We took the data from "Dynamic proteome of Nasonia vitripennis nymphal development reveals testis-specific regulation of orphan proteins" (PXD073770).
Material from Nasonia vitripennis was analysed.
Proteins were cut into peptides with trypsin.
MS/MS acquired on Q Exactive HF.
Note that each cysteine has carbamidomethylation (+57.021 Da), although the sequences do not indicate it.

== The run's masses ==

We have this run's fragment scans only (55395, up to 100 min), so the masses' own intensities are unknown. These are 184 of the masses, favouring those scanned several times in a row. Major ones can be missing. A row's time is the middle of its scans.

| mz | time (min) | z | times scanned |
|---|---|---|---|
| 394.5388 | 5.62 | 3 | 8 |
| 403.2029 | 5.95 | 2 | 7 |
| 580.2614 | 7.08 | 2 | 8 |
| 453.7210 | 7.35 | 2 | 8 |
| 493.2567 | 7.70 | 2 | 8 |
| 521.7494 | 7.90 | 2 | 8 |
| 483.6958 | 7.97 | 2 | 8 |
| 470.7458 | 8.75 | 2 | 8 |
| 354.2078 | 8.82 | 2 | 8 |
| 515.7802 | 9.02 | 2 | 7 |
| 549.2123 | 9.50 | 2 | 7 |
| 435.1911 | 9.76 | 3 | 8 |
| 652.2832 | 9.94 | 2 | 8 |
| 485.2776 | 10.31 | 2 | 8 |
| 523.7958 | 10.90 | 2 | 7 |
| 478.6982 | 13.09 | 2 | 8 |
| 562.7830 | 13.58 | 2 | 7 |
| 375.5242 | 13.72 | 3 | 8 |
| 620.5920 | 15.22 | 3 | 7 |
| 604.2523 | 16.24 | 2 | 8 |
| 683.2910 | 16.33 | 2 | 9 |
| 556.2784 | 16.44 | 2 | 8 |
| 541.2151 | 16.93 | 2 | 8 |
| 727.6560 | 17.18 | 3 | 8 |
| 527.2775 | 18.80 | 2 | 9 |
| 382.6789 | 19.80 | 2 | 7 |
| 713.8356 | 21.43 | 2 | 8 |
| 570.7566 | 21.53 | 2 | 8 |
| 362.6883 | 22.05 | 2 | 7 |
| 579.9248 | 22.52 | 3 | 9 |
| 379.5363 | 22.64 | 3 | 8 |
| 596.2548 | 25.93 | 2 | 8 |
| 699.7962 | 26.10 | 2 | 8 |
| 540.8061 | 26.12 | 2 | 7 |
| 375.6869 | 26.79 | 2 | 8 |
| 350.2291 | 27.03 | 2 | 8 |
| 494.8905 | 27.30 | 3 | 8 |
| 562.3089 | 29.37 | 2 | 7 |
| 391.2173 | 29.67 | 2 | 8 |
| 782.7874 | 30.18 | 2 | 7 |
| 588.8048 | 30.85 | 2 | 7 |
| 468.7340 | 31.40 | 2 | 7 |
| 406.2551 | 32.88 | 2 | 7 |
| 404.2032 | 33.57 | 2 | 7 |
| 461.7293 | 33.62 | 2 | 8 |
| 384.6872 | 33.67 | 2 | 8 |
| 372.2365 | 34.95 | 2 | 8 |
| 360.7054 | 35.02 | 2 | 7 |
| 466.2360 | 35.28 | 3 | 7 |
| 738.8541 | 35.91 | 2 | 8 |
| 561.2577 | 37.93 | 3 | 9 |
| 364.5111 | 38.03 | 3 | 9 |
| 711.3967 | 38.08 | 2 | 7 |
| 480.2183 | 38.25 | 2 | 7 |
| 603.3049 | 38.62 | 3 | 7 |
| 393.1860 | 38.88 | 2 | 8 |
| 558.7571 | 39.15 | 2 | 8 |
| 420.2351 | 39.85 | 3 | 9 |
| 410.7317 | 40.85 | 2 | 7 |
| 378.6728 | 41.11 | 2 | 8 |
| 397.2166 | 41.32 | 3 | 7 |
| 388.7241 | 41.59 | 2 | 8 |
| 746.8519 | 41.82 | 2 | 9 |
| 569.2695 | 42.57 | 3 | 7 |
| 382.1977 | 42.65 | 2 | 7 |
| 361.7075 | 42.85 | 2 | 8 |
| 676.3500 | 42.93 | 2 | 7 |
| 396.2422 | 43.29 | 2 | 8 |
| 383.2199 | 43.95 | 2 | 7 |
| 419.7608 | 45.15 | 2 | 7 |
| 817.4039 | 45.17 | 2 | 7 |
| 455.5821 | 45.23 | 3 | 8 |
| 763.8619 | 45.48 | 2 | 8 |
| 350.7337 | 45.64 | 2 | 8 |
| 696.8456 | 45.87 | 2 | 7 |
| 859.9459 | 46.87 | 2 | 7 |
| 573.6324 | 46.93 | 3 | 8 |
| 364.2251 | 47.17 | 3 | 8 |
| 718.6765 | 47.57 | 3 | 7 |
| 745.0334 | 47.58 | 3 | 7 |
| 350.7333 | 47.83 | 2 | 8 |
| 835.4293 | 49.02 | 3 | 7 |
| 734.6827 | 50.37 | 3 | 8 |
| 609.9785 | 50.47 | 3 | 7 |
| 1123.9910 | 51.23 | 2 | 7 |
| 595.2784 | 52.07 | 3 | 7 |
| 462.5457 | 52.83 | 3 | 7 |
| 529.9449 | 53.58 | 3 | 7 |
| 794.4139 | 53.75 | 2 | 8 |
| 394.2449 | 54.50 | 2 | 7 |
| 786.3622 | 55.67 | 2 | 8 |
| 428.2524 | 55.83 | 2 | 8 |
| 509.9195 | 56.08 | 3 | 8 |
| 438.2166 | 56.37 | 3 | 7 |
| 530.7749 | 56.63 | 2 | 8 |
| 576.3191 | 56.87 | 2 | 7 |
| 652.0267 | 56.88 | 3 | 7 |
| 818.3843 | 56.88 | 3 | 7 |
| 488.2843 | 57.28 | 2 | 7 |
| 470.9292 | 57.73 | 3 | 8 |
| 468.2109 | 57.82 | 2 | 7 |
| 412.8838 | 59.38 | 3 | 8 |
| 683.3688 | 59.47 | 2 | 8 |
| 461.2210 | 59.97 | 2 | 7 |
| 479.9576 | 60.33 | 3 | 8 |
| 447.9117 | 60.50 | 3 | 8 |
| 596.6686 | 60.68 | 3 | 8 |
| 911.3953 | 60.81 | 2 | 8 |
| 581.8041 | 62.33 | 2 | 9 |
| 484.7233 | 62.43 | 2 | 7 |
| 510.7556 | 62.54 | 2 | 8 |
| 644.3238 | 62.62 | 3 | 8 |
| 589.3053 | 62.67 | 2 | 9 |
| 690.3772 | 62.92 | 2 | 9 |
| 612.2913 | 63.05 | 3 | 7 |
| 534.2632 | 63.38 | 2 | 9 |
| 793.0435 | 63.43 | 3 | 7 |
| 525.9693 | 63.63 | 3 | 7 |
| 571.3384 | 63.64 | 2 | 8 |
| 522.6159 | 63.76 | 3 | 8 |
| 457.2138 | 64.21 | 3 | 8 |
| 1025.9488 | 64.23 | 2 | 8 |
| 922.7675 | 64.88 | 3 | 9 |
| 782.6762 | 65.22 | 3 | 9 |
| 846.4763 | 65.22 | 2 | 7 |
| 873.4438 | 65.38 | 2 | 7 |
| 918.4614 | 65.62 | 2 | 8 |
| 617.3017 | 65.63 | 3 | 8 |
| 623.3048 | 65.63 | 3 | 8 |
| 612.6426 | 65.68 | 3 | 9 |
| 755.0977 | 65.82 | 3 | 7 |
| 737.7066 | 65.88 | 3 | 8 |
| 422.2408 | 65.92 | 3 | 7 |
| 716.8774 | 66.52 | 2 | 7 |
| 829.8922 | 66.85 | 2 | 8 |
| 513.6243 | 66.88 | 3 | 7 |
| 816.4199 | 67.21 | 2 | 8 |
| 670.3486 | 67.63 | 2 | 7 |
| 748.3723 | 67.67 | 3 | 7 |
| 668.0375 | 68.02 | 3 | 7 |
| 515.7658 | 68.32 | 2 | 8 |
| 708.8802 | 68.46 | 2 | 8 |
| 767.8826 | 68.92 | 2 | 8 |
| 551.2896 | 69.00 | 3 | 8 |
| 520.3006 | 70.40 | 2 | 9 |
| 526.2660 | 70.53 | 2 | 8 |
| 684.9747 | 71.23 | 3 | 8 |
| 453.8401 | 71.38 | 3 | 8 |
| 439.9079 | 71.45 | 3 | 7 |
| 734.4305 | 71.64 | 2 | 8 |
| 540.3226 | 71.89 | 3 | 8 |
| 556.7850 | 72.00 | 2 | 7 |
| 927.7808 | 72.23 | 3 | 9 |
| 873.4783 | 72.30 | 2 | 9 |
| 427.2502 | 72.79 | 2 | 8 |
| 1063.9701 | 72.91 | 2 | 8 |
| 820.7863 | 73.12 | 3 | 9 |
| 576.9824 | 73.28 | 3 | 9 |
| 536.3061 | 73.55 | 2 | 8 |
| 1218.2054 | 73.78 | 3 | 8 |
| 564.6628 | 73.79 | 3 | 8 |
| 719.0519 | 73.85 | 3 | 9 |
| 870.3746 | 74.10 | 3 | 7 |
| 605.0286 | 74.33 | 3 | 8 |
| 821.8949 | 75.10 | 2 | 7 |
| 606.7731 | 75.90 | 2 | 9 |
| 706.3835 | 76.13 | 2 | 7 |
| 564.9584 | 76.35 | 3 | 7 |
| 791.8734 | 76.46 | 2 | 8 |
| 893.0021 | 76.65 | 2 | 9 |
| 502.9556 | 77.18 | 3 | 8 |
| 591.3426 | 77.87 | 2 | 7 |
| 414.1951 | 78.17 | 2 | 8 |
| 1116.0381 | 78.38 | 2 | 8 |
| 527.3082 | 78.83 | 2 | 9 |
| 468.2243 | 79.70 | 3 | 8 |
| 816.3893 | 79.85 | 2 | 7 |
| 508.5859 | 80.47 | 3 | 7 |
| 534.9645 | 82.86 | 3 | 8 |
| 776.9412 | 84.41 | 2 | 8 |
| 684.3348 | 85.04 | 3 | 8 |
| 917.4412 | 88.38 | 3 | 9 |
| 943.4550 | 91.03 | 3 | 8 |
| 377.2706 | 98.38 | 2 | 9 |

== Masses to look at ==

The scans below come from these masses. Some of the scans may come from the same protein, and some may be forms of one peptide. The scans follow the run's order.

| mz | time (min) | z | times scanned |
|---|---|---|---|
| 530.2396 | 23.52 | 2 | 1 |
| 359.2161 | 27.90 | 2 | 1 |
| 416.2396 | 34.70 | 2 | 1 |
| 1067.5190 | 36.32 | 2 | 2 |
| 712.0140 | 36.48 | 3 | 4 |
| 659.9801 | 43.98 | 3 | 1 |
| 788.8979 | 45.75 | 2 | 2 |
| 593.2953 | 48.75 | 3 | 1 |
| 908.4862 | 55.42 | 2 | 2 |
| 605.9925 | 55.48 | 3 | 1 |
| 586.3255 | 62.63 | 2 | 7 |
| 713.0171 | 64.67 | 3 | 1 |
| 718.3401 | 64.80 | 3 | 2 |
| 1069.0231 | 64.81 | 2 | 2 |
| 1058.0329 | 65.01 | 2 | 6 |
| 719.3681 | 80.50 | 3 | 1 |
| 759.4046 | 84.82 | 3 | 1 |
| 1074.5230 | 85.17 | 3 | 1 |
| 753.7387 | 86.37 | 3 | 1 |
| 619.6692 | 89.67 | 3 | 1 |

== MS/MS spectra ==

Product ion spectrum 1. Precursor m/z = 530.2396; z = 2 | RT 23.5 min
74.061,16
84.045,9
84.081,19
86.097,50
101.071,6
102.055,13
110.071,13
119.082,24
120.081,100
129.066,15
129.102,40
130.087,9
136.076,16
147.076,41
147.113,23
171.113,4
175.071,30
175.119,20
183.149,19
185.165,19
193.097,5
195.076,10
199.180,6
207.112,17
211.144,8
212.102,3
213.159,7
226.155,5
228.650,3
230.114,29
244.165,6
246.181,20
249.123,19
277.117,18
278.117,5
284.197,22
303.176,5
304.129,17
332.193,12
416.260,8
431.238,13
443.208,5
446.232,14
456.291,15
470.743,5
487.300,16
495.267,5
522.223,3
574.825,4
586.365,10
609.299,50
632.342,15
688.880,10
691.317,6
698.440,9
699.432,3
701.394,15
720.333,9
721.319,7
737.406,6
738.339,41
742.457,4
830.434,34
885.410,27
Interpreted peaks:
- 84.045: immonium E-H2O
- 84.081: immonium K-NH3
- 101.071: immonium Q
- 102.055: immonium E
- 120.081: immonium F
- 129.102: y1-H2O
- 130.087: y1-NH3
- 136.076: immonium Y
- 147.076: a2
- 147.113: y1
- 175.071: b2
- 304.129: b3-H2O
- 332.193: y3
- 443.208: y7++
- 446.232: y4
- 609.299: y5
- 720.333: y6-H2O
- 721.319: y6-NH3
- 738.339: y6
- 885.410: y7
Plausible peptides:
- SSFEYNGQK	99%

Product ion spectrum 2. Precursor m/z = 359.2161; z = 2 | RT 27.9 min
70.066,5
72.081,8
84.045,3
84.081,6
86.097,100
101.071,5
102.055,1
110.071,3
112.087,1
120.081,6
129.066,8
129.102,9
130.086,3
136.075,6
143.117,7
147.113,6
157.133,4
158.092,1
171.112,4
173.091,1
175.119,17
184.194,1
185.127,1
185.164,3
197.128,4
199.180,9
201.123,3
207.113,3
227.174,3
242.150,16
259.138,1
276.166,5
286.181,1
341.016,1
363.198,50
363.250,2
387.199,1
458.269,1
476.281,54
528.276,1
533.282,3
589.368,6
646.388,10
Interpreted peaks:
- 86.097: immonium L/I
- 101.071: a2
- 112.087: immonium R-NH3
- 129.066: b2
- 143.117: int GL-CO
- 158.092: y1-NH3
- 171.112: int GL
- 175.119: y1
- 199.180: int LL-CO
- 201.123: int LS
- 227.174: int LL
- 242.150: b3
- 259.138: y2-NH3
- 276.166: y2
- 286.181: y5-H2O++
- 363.198: y3
- 458.269: y4-H2O
- 476.281: y4
- 589.368: y5
- 646.388: y6
Plausible peptides:
- AGLLSTR	99%

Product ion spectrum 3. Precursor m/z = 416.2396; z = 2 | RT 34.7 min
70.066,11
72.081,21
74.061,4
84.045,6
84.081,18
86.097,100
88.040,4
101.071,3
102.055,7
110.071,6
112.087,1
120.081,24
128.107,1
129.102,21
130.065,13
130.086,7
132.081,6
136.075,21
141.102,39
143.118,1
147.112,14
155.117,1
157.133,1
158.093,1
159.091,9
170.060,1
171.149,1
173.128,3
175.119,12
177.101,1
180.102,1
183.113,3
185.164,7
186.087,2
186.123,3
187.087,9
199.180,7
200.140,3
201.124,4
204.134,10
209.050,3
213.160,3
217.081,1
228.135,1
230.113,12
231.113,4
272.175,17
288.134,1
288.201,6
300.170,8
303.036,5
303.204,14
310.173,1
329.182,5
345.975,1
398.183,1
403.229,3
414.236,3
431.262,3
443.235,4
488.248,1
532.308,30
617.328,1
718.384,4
Interpreted peaks:
- 72.081: immonium V
- 74.061: immonium T
- 84.045: immonium Q-NH3
- 84.081: immonium K-NH3
- 86.097: immonium L/I
- 101.071: immonium Q
- 129.102: y1-H2O
- 130.086: y1-NH3
- 147.112: y1
- 159.091: immonium W
- 186.123: y2-H2O
- 200.140: int QV-CO
- 204.134: y2
- 228.135: int QV
- 230.113: int TQ
- 272.175: a2
- 288.134: int WT
- 300.170: b2
- 303.204: y3
- 329.182: int TQV
- 414.236: y4-NH3
- 431.262: y4
- 532.308: y5
- 718.384: y6
Plausible peptides:
- LWTQVGK	99%

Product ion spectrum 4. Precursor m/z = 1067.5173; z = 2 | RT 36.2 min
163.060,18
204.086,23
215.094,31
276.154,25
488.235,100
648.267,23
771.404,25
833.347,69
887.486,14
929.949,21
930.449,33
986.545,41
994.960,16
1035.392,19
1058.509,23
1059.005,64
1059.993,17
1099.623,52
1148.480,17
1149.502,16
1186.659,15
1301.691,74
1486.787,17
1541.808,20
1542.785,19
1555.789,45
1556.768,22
Interpreted peaks:
- 276.154: y2
- 488.235: y4
- 648.267: y5
- 833.347: y7
- 887.486: b7
- 929.949: b16++
- 930.449: b16++ M+1
- 986.545: b8
- 1035.392: y9
- 1058.509: precursor-H2O++
- 1059.005: precursor-NH3++
- 1099.623: b9
- 1148.480: y10
- 1186.659: b10
- 1301.691: b11
- 1486.787: b13
Plausible peptides:
- RKETVCIVLSDANCPDEK	90%

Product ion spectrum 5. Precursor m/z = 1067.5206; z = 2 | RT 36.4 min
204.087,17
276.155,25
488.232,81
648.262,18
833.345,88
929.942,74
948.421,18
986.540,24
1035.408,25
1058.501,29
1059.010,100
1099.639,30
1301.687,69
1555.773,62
The same precursor as scan 4 and at about the same time. The peaks in common include scan 4's b9, b11, b16++, y2, y4, y5, y7 and y9.
Interpreted peaks:
- 276.155: y2
- 488.232: y4
- 648.262: y5
- 833.345: y7
- 929.942: b16++
- 986.540: b8
- 1035.408: y9
- 1058.501: precursor-H2O++
- 1059.010: precursor-NH3++
- 1099.639: b9
- 1301.687: b11
Plausible peptides:
- RKETVCIVLSDANCPDEK	90%

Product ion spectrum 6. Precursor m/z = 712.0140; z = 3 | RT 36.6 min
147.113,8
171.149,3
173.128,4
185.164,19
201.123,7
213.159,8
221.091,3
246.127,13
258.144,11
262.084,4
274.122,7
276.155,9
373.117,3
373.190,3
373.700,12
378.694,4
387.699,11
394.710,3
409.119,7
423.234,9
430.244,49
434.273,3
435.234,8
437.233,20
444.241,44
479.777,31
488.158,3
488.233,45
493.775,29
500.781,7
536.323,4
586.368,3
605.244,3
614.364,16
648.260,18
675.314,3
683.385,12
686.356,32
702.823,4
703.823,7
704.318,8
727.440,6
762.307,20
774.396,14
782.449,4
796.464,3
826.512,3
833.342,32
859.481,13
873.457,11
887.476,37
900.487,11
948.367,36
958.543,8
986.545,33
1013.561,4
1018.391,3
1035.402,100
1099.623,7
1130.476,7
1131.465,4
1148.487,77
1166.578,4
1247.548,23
The same neutral mass as scan 4, at another charge and at about the same time. Shared peaks include that scan's b8, b9, y2, y4, y5, y7, y9 and y10.
Interpreted peaks:
- 147.113: y1
- 173.128: int TV-CO
- 185.164: int IV-CO
- 201.123: int TV
- 213.159: int IV
- 246.127: int CI-CO
- 258.144: y2-H2O
- 274.122: int CI
- 276.155: y2
- 373.117: int CPD
- 373.190: int VCI
- 378.694: b6-H2O++
- 387.699: b6++
- 435.234: b7-H2O++
- 444.241: b7++
- 488.233: y4
- 493.775: b8++
- 586.368: a5
- 614.364: b5
- 648.260: y5
- 762.307: y6
- 774.396: b6
- 833.342: y7
- 859.481: a7
- 887.476: b7
- 948.367: y8
- 958.543: a8
- 986.545: b8
- 1035.402: y9
- 1099.623: b9
- 1130.476: y10-H2O
- 1131.465: y10-NH3
- 1148.487: y10
- 1247.548: y11
Plausible peptides:
- RKETVCIVLSDANCPDEK	99%

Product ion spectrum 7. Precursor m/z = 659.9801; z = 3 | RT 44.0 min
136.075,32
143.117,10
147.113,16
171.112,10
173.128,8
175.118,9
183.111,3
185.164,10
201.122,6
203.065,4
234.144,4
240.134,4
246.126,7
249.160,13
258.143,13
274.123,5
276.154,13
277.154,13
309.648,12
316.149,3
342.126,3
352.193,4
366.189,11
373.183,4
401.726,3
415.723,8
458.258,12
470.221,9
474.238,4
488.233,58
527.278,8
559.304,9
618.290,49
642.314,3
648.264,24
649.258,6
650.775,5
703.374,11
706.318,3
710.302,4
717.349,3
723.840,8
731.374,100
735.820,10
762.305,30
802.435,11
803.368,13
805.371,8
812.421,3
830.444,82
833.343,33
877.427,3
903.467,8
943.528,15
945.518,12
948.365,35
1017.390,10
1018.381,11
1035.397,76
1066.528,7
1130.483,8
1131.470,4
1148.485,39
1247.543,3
Against scan 4, this peptide measures about 156.10 Da lighter. Shared peaks include that scan's y2, y4, y5, y7, y9 and y10. Shifted by that mass: scan 4's b7 to 731.374 (b6 here), b8 to 830.444 (b7 here), b9 to 943.528 (b8 here).
Interpreted peaks:
- 147.113: y1
- 173.128: int TV-CO
- 183.111: int TV-H2O
- 201.122: int TV
- 203.065: int SD
- 240.134: b2-H2O
- 246.126: int CI-CO
- 258.143: b2
- 274.123: int CI
- 276.154: y2
- 309.648: b5++
- 316.149: int LSD
- 342.126: int PDE
- 366.189: b6++
- 415.723: b7++
- 458.258: b4
- 470.221: y4-H2O
- 474.238: int TVCI
- 488.233: y4
- 618.290: b5
- 648.264: y5
- 703.374: a6
- 731.374: b6
- 762.305: y6
- 812.421: b7-H2O
- 830.444: b7
- 833.343: y7
- 943.528: b8
- 948.365: y8
- 1017.390: y9-H2O
- 1018.381: y9-NH3
- 1035.397: y9
- 1130.483: y10-H2O
- 1131.470: y10-NH3
- 1148.485: y10
- 1247.543: y11
Plausible peptides:
- KETVCIVLSDANCPDEK	99%

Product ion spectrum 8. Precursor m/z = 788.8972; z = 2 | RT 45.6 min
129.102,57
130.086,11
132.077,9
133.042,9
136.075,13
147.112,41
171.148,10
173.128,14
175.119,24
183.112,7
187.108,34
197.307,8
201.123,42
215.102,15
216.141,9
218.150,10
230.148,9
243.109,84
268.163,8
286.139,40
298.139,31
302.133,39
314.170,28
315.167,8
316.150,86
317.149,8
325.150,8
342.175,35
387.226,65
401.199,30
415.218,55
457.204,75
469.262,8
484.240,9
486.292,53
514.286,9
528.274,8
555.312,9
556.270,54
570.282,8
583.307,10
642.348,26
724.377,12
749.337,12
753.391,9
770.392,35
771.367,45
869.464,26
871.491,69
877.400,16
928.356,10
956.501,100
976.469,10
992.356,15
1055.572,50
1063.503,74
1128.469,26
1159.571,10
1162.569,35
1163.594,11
Interpreted peaks: -
Plausible peptides: none found

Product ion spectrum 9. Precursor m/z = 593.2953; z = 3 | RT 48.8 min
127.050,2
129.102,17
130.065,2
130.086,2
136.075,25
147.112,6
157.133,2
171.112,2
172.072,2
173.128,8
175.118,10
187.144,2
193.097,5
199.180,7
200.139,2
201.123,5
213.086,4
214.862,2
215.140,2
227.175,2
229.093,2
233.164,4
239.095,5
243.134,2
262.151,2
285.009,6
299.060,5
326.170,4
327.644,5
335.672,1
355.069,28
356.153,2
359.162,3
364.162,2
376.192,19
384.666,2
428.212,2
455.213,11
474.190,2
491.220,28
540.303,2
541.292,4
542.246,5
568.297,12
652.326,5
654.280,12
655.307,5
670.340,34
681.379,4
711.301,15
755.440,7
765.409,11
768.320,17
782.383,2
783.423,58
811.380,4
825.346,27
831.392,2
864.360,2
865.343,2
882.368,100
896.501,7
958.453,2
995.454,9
Interpreted peaks:
- 136.075: immonium Y
- 171.112: int IG
- 172.072: int GGG
- 175.118: y1
- 199.180: int II-CO
- 213.086: int PD
- 215.140: int LE-CO
- 227.175: int II
- 229.093: int GGGG
- 243.134: int LE
- 262.151: y2
- 326.170: int PDL
- 327.644: y5++
- 335.672: b6++
- 356.153: y6++
- 359.162: y3-NH3
- 376.192: y3
- 384.666: y7++
- 428.212: b4
- 455.213: int PDLE
- 474.190: y4-NH3
- 491.220: y4
- 541.292: b5
- 568.297: int PDLEI
- 652.326: b6-H2O
- 654.280: y5
- 670.340: b6
- 681.379: int PDLEII
- 711.301: y6
- 765.409: b7-H2O
- 768.320: y7
- 783.423: b7
- 825.346: y8
- 864.360: y9-H2O
- 865.343: y9-NH3
- 882.368: y9
- 896.501: b8
- 995.454: y10
Plausible peptides:
- KSPDLEIIGGGGYDNSR	99%

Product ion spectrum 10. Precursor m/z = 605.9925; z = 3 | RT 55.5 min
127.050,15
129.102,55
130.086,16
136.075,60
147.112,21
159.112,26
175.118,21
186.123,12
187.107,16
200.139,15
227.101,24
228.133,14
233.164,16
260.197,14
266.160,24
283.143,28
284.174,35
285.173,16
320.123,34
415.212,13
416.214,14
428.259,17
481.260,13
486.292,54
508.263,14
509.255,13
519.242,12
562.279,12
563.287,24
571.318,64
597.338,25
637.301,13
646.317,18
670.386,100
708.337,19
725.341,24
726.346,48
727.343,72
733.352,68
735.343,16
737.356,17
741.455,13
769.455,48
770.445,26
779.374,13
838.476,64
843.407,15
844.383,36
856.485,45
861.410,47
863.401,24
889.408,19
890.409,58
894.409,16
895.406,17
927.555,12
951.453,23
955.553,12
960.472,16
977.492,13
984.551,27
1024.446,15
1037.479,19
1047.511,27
Interpreted peaks:
- 129.102: y1-H2O
- 130.086: y1-NH3
- 147.112: y1
- 260.197: y2
- 486.292: y4
- 571.318: b5
- 646.317: y5
- 670.386: b6
- 733.352: y6
- 741.455: a7
- 769.455: b7
- 838.476: b8-H2O
- 843.407: y7-H2O
- 844.383: y7-NH3
- 856.485: b8
- 861.410: y7
- 927.555: a9
- 955.553: b9
- 960.472: y8
- 1047.511: y9
Plausible peptides:
- VRLSDVVSVQSCPEIK	99%

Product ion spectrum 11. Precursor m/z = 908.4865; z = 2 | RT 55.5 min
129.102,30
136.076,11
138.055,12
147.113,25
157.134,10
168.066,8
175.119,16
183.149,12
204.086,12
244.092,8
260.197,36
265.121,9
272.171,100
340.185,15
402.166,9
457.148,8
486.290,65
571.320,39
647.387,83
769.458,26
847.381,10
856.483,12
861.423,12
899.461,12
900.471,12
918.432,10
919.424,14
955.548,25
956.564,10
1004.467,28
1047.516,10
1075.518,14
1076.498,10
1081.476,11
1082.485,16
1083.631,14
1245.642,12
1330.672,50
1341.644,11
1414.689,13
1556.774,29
Same neutral mass as scan 10, in a different charge state and at about the same time. The peaks in common include scan 10's b7, b8, b9, y1, y2, y4, y7 and y9.
Interpreted peaks:
- 129.102: y1-H2O
- 147.113: y1
- 260.197: y2
- 340.185: int PEI
- 486.290: y4
- 571.320: b5
- 769.458: b7
- 856.483: b8
- 861.423: y7
- 955.548: b9
- 1047.516: y9
- 1083.631: b10
- 1245.642: y11
- 1330.672: b12
- 1556.774: b14
Plausible peptides:
- VRLSDVVSVQSCPEIK	99%

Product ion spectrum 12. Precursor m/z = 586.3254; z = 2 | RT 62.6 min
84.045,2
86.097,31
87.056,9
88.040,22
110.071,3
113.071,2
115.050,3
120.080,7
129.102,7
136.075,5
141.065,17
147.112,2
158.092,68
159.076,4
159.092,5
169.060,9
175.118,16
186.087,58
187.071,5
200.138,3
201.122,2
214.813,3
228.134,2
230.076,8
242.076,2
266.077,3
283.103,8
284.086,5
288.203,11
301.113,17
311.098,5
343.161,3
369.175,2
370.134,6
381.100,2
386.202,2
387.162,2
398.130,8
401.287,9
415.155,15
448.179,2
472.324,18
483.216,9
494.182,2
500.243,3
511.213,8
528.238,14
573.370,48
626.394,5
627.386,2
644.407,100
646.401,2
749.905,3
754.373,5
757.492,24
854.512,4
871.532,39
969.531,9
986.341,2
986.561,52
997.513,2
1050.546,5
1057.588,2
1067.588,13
Interpreted peaks:
- 86.097: immonium L/I
- 87.056: a1
- 88.040: immonium D
- 158.092: a2
- 159.076: int AD-CO
- 169.060: b2-NH3
- 175.118: y1
- 186.087: b2
- 187.071: int AD
- 200.138: int NL-CO
- 228.134: int NL
- 230.076: int DN
- 283.103: b3-H2O
- 284.086: b3-NH3
- 288.203: y2
- 301.113: b3
- 343.161: int DNL
- 387.162: a4
- 398.130: b4-NH3
- 401.287: y3
- 415.155: b4
- 472.324: y4
- 500.243: a5
- 511.213: b5-NH3
- 528.238: b5
- 573.370: y5
- 626.394: y6-H2O
- 627.386: y6-NH3
- 644.407: y6
- 757.492: y7
- 854.512: y8-NH3
- 871.532: y8
- 969.531: y9-NH3
- 986.561: y9
- 1057.588: y10
Plausible peptides:
- NADNLATAILR	99%

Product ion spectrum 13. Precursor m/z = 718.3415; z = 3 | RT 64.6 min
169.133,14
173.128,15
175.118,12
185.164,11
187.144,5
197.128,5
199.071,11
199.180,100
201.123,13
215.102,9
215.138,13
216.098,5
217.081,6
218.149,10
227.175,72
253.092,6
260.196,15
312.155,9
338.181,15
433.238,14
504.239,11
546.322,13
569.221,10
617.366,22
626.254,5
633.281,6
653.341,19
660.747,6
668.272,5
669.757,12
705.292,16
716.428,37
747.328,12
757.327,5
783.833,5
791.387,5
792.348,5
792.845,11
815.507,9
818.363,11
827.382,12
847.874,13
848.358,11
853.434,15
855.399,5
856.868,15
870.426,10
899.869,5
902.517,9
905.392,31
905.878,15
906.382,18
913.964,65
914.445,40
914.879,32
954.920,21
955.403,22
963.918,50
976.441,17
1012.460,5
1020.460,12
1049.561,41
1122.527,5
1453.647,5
Interpreted peaks:
- 199.180: a2
- 201.123: y2-NH3
- 215.102: int VD
- 216.098: int SQ
- 218.149: y2
- 227.175: b2
- 433.238: y4
- 546.322: y5
- 617.366: y6
- 716.428: y7
- 783.833: y15-NH3++
- 792.348: y15++
- 815.507: y8
- 847.874: y16-H2O++
- 848.358: y16-NH3++
- 856.868: y16++
- 902.517: y9
- 905.392: y17-H2O++
- 905.878: y17-NH3++
- 906.382: y17-NH3++ M+1
- 954.920: y18-H2O++
- 955.403: y18-NH3++
- 963.918: y18++
- 1020.460: y19++
Plausible peptides:
- LLVDEANNDDNSVVALSQAK, carrying a potassium ion in place of a proton (+37.956 Da) at an undetermined site	90%

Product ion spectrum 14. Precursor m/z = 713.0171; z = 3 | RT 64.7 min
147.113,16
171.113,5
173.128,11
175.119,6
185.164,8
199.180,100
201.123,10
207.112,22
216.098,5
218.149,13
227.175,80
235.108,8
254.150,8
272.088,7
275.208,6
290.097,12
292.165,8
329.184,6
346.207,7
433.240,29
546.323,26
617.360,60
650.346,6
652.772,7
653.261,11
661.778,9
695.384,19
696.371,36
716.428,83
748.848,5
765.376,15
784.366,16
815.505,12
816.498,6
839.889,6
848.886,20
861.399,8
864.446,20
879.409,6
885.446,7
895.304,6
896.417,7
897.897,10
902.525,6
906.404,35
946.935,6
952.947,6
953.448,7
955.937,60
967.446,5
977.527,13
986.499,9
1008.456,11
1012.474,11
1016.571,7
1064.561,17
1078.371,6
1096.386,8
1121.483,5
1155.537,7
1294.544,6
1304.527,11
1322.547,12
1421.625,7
Compared with scan 13, the neutral mass is about 15.97 Da lighter. Shared peaks include scan 13's b2, y2, y4, y5, y6, y7, y8 and y9. Shifted by that mass, divided by the ion's charge: that scan's y15++ to 784.366, y16++ to 848.886, y18++ to 955.937, y19++ to 1012.474.
Interpreted peaks:
- 147.113: y1
- 171.113: int VA
- 199.180: a2
- 201.123: y2-NH3
- 216.098: int SQ
- 218.149: y2
- 227.175: b2
- 329.184: y3-NH3
- 346.207: y3
- 433.240: y4
- 546.323: y5
- 617.360: y6
- 716.428: y7
- 748.848: y14++
- 784.366: y15++
- 815.505: y8
- 839.889: y16-H2O++
- 848.886: y16++
- 897.897: y17-NH3++
- 902.525: y9
- 906.404: y17++
- 946.935: y18-H2O++
- 955.937: y18++
- 1012.474: y19++
- 1016.571: y10
- 1294.544: a12
- 1304.527: b12-H2O
- 1322.547: b12
- 1421.625: b13
Plausible peptides:
- LLVDEANNDDNSVVALSQAK + a sodium ion in place of a proton (+21.982 Da) (site open)	90%

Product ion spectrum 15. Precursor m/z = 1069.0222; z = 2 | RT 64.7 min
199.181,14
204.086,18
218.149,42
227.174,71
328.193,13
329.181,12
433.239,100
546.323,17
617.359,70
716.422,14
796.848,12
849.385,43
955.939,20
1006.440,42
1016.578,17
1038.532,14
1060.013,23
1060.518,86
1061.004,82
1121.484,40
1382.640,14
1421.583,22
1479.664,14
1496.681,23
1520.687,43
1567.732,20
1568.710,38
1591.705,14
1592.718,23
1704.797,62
The same neutral mass as scan 14, at another charge and at about the same time. Recurring here: scan 14's b2, y2, y4, y5, y6, y7, y10 and y18++.
Interpreted peaks:
- 199.181: a2
- 218.149: y2
- 227.174: b2
- 329.181: y3-NH3
- 433.239: y4
- 546.323: y5
- 617.359: y6
- 716.422: y7
- 955.939: y18++
- 1006.440: b9
- 1016.578: y10
- 1060.013: precursor-H2O++
- 1060.518: precursor-NH3++
- 1121.484: b10
- 1382.640: y13
- 1479.664: y14-NH3
- 1496.681: y14
- 1520.687: b14
- 1567.732: y15
- 1591.705: b15
- 1592.718: b15 M+1
- 1704.797: b16
Plausible peptides:
- LLVDEANNDDNSVVALSQAK, carrying a sodium ion in place of a proton (+21.982 Da) at an undetermined site	90%

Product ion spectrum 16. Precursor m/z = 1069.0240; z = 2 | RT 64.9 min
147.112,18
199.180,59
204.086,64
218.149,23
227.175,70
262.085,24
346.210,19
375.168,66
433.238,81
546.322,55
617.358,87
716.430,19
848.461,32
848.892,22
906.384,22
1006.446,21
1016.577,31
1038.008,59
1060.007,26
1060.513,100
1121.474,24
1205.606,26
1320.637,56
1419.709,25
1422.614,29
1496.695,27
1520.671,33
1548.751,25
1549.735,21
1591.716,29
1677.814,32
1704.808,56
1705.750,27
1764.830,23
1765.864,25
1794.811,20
Same precursor as scan 15 and at about the same time. Shared peaks include scan 15's b16, y2, y4, y5, y6, y7, y10 and y14.
Interpreted peaks:
- 147.112: y1
- 199.180: a2
- 218.149: y2
- 227.175: b2
- 346.210: y3
- 433.238: y4
- 546.322: y5
- 617.358: y6
- 716.430: y7
- 848.892: y16++
- 1006.446: b9
- 1016.577: y10
- 1060.007: precursor-H2O++
- 1060.513: precursor-NH3++
- 1121.474: b10
- 1496.695: y14
- 1520.671: b14
- 1549.735: y15-H2O
- 1591.716: b15
- 1704.808: b16
Plausible peptides:
- LLVDEANNDDNSVVALSQAK and a sodium ion in place of a proton (+21.982 Da), position not fixed by the fragments	90%

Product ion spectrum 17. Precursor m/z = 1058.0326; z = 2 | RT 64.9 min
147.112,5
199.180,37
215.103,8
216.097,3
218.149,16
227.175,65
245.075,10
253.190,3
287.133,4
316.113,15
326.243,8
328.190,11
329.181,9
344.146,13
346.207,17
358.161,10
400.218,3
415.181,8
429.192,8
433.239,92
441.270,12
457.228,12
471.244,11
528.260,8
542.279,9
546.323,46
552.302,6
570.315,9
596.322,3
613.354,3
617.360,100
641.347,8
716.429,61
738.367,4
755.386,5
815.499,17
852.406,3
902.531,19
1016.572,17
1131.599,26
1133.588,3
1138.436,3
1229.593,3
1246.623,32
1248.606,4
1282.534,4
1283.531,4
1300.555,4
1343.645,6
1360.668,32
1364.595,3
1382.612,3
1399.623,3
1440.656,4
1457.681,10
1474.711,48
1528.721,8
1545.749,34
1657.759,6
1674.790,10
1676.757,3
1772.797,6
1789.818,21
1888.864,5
Against scan 14, this peptide measures about 21.98 Da lighter. Shared peaks include scan 14's y3, y4, y5, y6, y7, y8, y9 and y10. Moved by the same mass: scan 14's b12 to 1300.555, b13 to 1399.623.
Interpreted peaks:
- 147.112: y1
- 199.180: a2
- 215.103: int VD
- 216.097: int SQ
- 218.149: y2
- 227.175: b2
- 245.075: int DE
- 287.133: int SQA
- 316.113: int DEA
- 326.243: b3
- 329.181: y3-NH3
- 344.146: int VDE
- 346.207: y3
- 400.218: int NSVV
- 415.181: int VDEA
- 433.239: y4
- 441.270: b4
- 457.228: int LVDE
- 546.323: y5
- 552.302: b5-H2O
- 570.315: b5
- 613.354: a6
- 617.360: y6
- 641.347: b6
- 716.429: y7
- 738.367: b7-NH3
- 755.386: b7
- 815.499: y8
- 852.406: b8-NH3
- 902.531: y9
- 1016.572: y10
- 1131.599: y11
- 1229.593: y12-NH3
- 1246.623: y12
- 1283.531: b12-NH3
- 1300.555: b12
- 1343.645: y13-NH3
- 1360.668: y13
- 1382.612: b13-NH3
- 1399.623: b13
- 1457.681: y14-NH3
- 1474.711: y14
- 1528.721: y15-NH3
- 1545.749: y15
- 1657.759: y16-NH3
- 1674.790: y16
- 1772.797: y17-NH3
- 1789.818: y17
Plausible peptides:
- LLVDEANNDDNSVVALSQAK	99%

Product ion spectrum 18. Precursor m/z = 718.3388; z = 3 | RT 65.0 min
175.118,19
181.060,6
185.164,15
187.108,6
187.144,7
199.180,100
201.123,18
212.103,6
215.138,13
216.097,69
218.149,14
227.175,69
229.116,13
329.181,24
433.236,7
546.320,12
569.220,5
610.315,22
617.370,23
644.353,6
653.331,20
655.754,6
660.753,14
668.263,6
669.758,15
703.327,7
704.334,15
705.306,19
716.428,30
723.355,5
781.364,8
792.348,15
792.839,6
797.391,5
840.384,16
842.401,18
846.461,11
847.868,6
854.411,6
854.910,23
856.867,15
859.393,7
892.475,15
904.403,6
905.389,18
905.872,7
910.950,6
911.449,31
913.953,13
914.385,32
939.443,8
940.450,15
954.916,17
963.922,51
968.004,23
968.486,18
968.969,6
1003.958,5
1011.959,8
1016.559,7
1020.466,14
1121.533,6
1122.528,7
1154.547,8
Relative to scan 17, the neutral mass is about 37.94 Da heavier. The peaks in common include scan 17's b2, y2, y4, y5, y6, y7 and y10.
Interpreted peaks:
- 187.108: int SV
- 199.180: a2
- 201.123: y2-NH3
- 216.097: int SQ
- 218.149: y2
- 227.175: b2
- 329.181: y3-NH3
- 433.236: y4
- 546.320: y5
- 617.370: y6
- 716.428: y7
- 792.348: y15++
- 847.868: y16-H2O++
- 856.867: y16++
- 905.389: y17-H2O++
- 905.872: y17-NH3++
- 914.385: y17++
- 954.916: y18-H2O++
- 963.922: y18++
- 1011.959: y19-NH3++
- 1016.559: y10
- 1020.466: y19++
Plausible peptides:
- LLVDEANNDDNSVVALSQAK and a calcium ion in place of two protons (+37.947 Da), position not fixed by the fragments	90%

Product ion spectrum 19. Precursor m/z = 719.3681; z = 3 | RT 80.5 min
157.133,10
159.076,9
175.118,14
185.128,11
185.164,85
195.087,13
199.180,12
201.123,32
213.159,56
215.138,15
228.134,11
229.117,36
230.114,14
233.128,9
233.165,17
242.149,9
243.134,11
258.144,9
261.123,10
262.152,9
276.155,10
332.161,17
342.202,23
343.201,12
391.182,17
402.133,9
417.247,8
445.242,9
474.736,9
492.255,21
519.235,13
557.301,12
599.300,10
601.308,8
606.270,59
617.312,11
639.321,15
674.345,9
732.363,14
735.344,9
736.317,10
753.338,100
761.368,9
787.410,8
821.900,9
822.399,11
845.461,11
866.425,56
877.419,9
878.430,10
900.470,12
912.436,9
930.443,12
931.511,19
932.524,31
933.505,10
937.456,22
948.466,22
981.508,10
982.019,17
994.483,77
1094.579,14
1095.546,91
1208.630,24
Interpreted peaks:
- 157.133: int AL-CO
- 159.076: int TG
- 185.128: int AL
- 185.164: a2
- 201.123: int VE-CO
- 213.159: b2
- 215.138: int LT
- 229.117: int VE
- 230.114: int TGA
- 233.128: int PY-CO
- 242.149: int GAI
- 258.144: y2-H2O
- 261.123: int PY
- 276.155: y2
- 332.161: int PYA
- 342.202: b3
- 391.182: y3
- 445.242: int PYAL
- 519.235: y4
- 599.300: b6-H2O
- 606.270: y5
- 617.312: b6
- 736.317: y6-NH3
- 753.338: y6
- 866.425: y7
- 877.419: b8
- 937.456: y8
- 948.466: b9
- 994.483: y9
Plausible peptides:
- LVESSTPYALTGAIFSQDEK	90%

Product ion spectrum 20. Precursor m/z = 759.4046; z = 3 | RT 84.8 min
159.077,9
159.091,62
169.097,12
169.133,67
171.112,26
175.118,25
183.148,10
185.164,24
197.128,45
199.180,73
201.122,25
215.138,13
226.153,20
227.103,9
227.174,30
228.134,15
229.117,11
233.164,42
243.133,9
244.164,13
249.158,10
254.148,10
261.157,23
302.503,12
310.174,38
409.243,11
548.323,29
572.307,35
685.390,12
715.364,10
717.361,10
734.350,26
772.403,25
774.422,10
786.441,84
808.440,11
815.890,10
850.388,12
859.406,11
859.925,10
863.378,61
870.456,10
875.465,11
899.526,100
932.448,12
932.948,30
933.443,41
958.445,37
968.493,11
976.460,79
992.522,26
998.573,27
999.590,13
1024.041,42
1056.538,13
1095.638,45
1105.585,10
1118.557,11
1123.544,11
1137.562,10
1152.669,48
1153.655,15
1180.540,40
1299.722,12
Interpreted peaks:
- 169.133: int PV-CO
- 197.128: int PV
- 215.138: int LT
- 227.103: b2-NH3
- 233.164: int IF-CO
- 243.133: int EI
- 254.148: int GPV
- 261.157: int IF
- 310.174: y2
- 409.243: y3
- 548.323: y9++
- 572.307: y4
- 685.390: y5
- 734.350: b6
- 786.441: y6
- 863.378: b7
- 899.526: y7
- 958.445: b8-H2O
- 976.460: b8
- 998.573: y8
- 1056.538: b18-NH3++
- 1095.638: y9
- 1123.544: b9
- 1152.669: y10
- 1180.540: b10
- 1299.722: y11
Plausible peptides:
- DKIM(+15.99)TEEIFGPVLTIYVYK picked at isotope +1	98%

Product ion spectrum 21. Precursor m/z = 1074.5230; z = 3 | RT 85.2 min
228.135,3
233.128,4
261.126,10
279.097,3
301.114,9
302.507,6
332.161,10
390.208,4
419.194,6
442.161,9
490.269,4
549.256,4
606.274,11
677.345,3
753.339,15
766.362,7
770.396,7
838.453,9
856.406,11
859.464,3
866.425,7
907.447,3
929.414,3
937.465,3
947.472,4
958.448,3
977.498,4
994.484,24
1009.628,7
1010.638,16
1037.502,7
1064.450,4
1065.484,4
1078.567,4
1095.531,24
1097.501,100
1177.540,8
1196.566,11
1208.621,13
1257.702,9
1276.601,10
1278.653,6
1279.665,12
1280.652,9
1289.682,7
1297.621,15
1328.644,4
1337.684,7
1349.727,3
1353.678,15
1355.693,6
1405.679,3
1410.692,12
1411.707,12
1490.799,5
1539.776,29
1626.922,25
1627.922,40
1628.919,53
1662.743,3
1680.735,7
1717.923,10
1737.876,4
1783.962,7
Interpreted peaks:
- 332.161: int PYA
- 490.269: int TM(+15.99)KL
- 606.274: y5
- 753.339: y6
- 770.396: y14++
- 866.425: y7
- 937.465: y8
- 994.484: y9
- 1064.450: b9
- 1095.531: y10
- 1177.540: b10
- 1208.621: y11
- 1276.601: b11
- 1279.665: y12
- 1405.679: b12
- 1539.776: y14
- 1662.743: b15-H2O
- 1680.735: b15
Plausible peptides:
- DTNLDETM(+15.99)KLVESSTPYALTGAIFSQDEK picked at isotope +2	90%

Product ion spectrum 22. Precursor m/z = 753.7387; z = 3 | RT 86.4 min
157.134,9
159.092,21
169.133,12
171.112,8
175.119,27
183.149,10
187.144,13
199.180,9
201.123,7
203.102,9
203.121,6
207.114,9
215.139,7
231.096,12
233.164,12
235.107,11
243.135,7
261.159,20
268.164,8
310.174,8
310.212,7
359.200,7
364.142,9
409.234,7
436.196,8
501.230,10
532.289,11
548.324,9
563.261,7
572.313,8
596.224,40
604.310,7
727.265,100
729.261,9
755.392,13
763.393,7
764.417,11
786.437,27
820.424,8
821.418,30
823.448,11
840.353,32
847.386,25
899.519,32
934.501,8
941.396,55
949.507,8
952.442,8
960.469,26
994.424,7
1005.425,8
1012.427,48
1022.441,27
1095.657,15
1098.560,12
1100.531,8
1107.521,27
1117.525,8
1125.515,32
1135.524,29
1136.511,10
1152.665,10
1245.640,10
Interpreted peaks:
- 310.174: y2
- 548.324: y9++
- 572.313: y4
- 786.437: y6
- 847.386: b7
- 899.519: y7
- 960.469: b8
- 1095.657: y9
- 1107.521: b9
- 1152.665: y10
Plausible peptides:
- DKIMTEEIFGPVLTIYVYK	90%

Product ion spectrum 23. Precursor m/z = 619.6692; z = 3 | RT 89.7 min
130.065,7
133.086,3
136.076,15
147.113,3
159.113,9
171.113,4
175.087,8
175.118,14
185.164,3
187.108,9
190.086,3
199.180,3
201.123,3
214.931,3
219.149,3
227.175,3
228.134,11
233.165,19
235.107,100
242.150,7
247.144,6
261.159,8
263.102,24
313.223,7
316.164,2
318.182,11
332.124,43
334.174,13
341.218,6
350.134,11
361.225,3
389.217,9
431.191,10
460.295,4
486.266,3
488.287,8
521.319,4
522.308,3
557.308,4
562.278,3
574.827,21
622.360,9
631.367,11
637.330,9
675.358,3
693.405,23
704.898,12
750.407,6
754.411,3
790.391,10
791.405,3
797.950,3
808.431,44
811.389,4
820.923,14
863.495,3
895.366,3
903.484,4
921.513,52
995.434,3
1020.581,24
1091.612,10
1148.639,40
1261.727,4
Interpreted peaks:
- 159.113: int SV-CO
- 171.113: int LG
- 175.118: y1
- 187.108: int SV
- 219.149: int VF-CO
- 228.134: int GAV
- 235.107: a2
- 242.150: int LGA
- 247.144: int VF
- 261.159: y4++
- 263.102: b2
- 316.164: int FSV-H2O
- 318.182: int FLG
- 332.124: b3-H2O
- 334.174: int FSV
- 341.218: int LGAV
- 350.134: b3
- 389.217: int FLGA
- 431.191: b4-H2O
- 521.319: y4
- 574.827: y11++
- 622.360: y5
- 631.367: y12++
- 693.405: y6
- 704.898: y13++
- 791.405: y7-NH3
- 797.950: y15++
- 808.431: y7
- 921.513: y8
- 1020.581: y9
- 1091.612: y10
- 1148.639: y11
- 1261.727: y12
Plausible peptides:
- DFSVFLGAVIDATAFKR	99%

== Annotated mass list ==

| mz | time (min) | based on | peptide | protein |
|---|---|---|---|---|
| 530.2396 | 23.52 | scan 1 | SSFEYNGQK | Multifunctional fusion protein (A0A7M7LJ07) |
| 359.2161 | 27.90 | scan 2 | AGLLSTR | Multifunctional fusion protein (A0A7M7LJ07) |
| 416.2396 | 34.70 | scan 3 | LWTQVGK | Multifunctional fusion protein (A0A7M7LJ07) |
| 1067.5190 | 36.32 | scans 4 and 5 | RKETVCIVLSDANCPDEK | vesicle-fusing ATPase (A0A7M7G6V3) |
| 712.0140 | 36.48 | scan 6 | RKETVCIVLSDANCPDEK | vesicle-fusing ATPase (A0A7M7G6V3) |
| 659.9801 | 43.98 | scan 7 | KETVCIVLSDANCPDEK | vesicle-fusing ATPase (A0A7M7G6V3) |
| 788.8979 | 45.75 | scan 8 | unknown | - |
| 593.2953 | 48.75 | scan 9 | KSPDLEIIGGGGYDNSR | Multifunctional fusion protein (A0A7M7LJ07) |
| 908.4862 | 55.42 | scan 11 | VRLSDVVSVQSCPEIK | vesicle-fusing ATPase (A0A7M7G6V3) |
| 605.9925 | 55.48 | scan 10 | VRLSDVVSVQSCPEIK | vesicle-fusing ATPase (A0A7M7G6V3) |
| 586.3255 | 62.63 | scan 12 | NADNLATAILR | vesicle-fusing ATPase (A0A7M7G6V3) |
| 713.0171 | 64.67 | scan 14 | LLVDEANNDDNSVVALSQAK with a sodium ion in place of a proton (+21.982 Da); the site is not settled | vesicle-fusing ATPase (A0A7M7G6V3) |
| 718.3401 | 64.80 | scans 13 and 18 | LLVDEANNDDNSVVALSQAK, carrying a potassium ion in place of a proton (+37.956 Da) at an undetermined site | vesicle-fusing ATPase (A0A7M7G6V3) |
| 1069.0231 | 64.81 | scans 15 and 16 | LLVDEANNDDNSVVALSQAK, carrying a sodium ion in place of a proton (+21.982 Da) at an undetermined site | vesicle-fusing ATPase (A0A7M7G6V3) |
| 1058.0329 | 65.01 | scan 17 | LLVDEANNDDNSVVALSQAK | vesicle-fusing ATPase (A0A7M7G6V3) |
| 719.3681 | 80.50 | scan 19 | LVESSTPYALTGAIFSQDEK | Multifunctional fusion protein (A0A7M7LJ07) |
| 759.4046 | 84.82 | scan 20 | DKIM(+15.99)TEEIFGPVLTIYVYK picked at isotope +1 | Multifunctional fusion protein (A0A7M7LJ07) |
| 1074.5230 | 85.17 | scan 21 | DTNLDETM(+15.99)KLVESSTPYALTGAIFSQDEK picked at isotope +2 | Multifunctional fusion protein (A0A7M7LJ07) |
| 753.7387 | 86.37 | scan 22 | DKIMTEEIFGPVLTIYVYK | Multifunctional fusion protein (A0A7M7LJ07) |
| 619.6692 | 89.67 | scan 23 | DFSVFLGAVIDATAFKR | Multifunctional fusion protein (A0A7M7LJ07) |

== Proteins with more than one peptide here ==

- Scans 1, 2, 3, 9, 19, 20, 21, 22 and 23: 8 peptides of Multifunctional fusion protein (A0A7M7LJ07). These scans cover residues 299-305, 344-352, 371-377, 387-403, 413-429 and 445-492 of its 568 residues.
- Scans 4, 5, 6, 7, 10, 11, 12, 13, 14, 15, 16, 17 and 18: 5 peptides of vesicle-fusing ATPase (A0A7M7G6V3). These scans cover residues 6-16, 24-43, 62-79 and 92-107 of its 801 residues.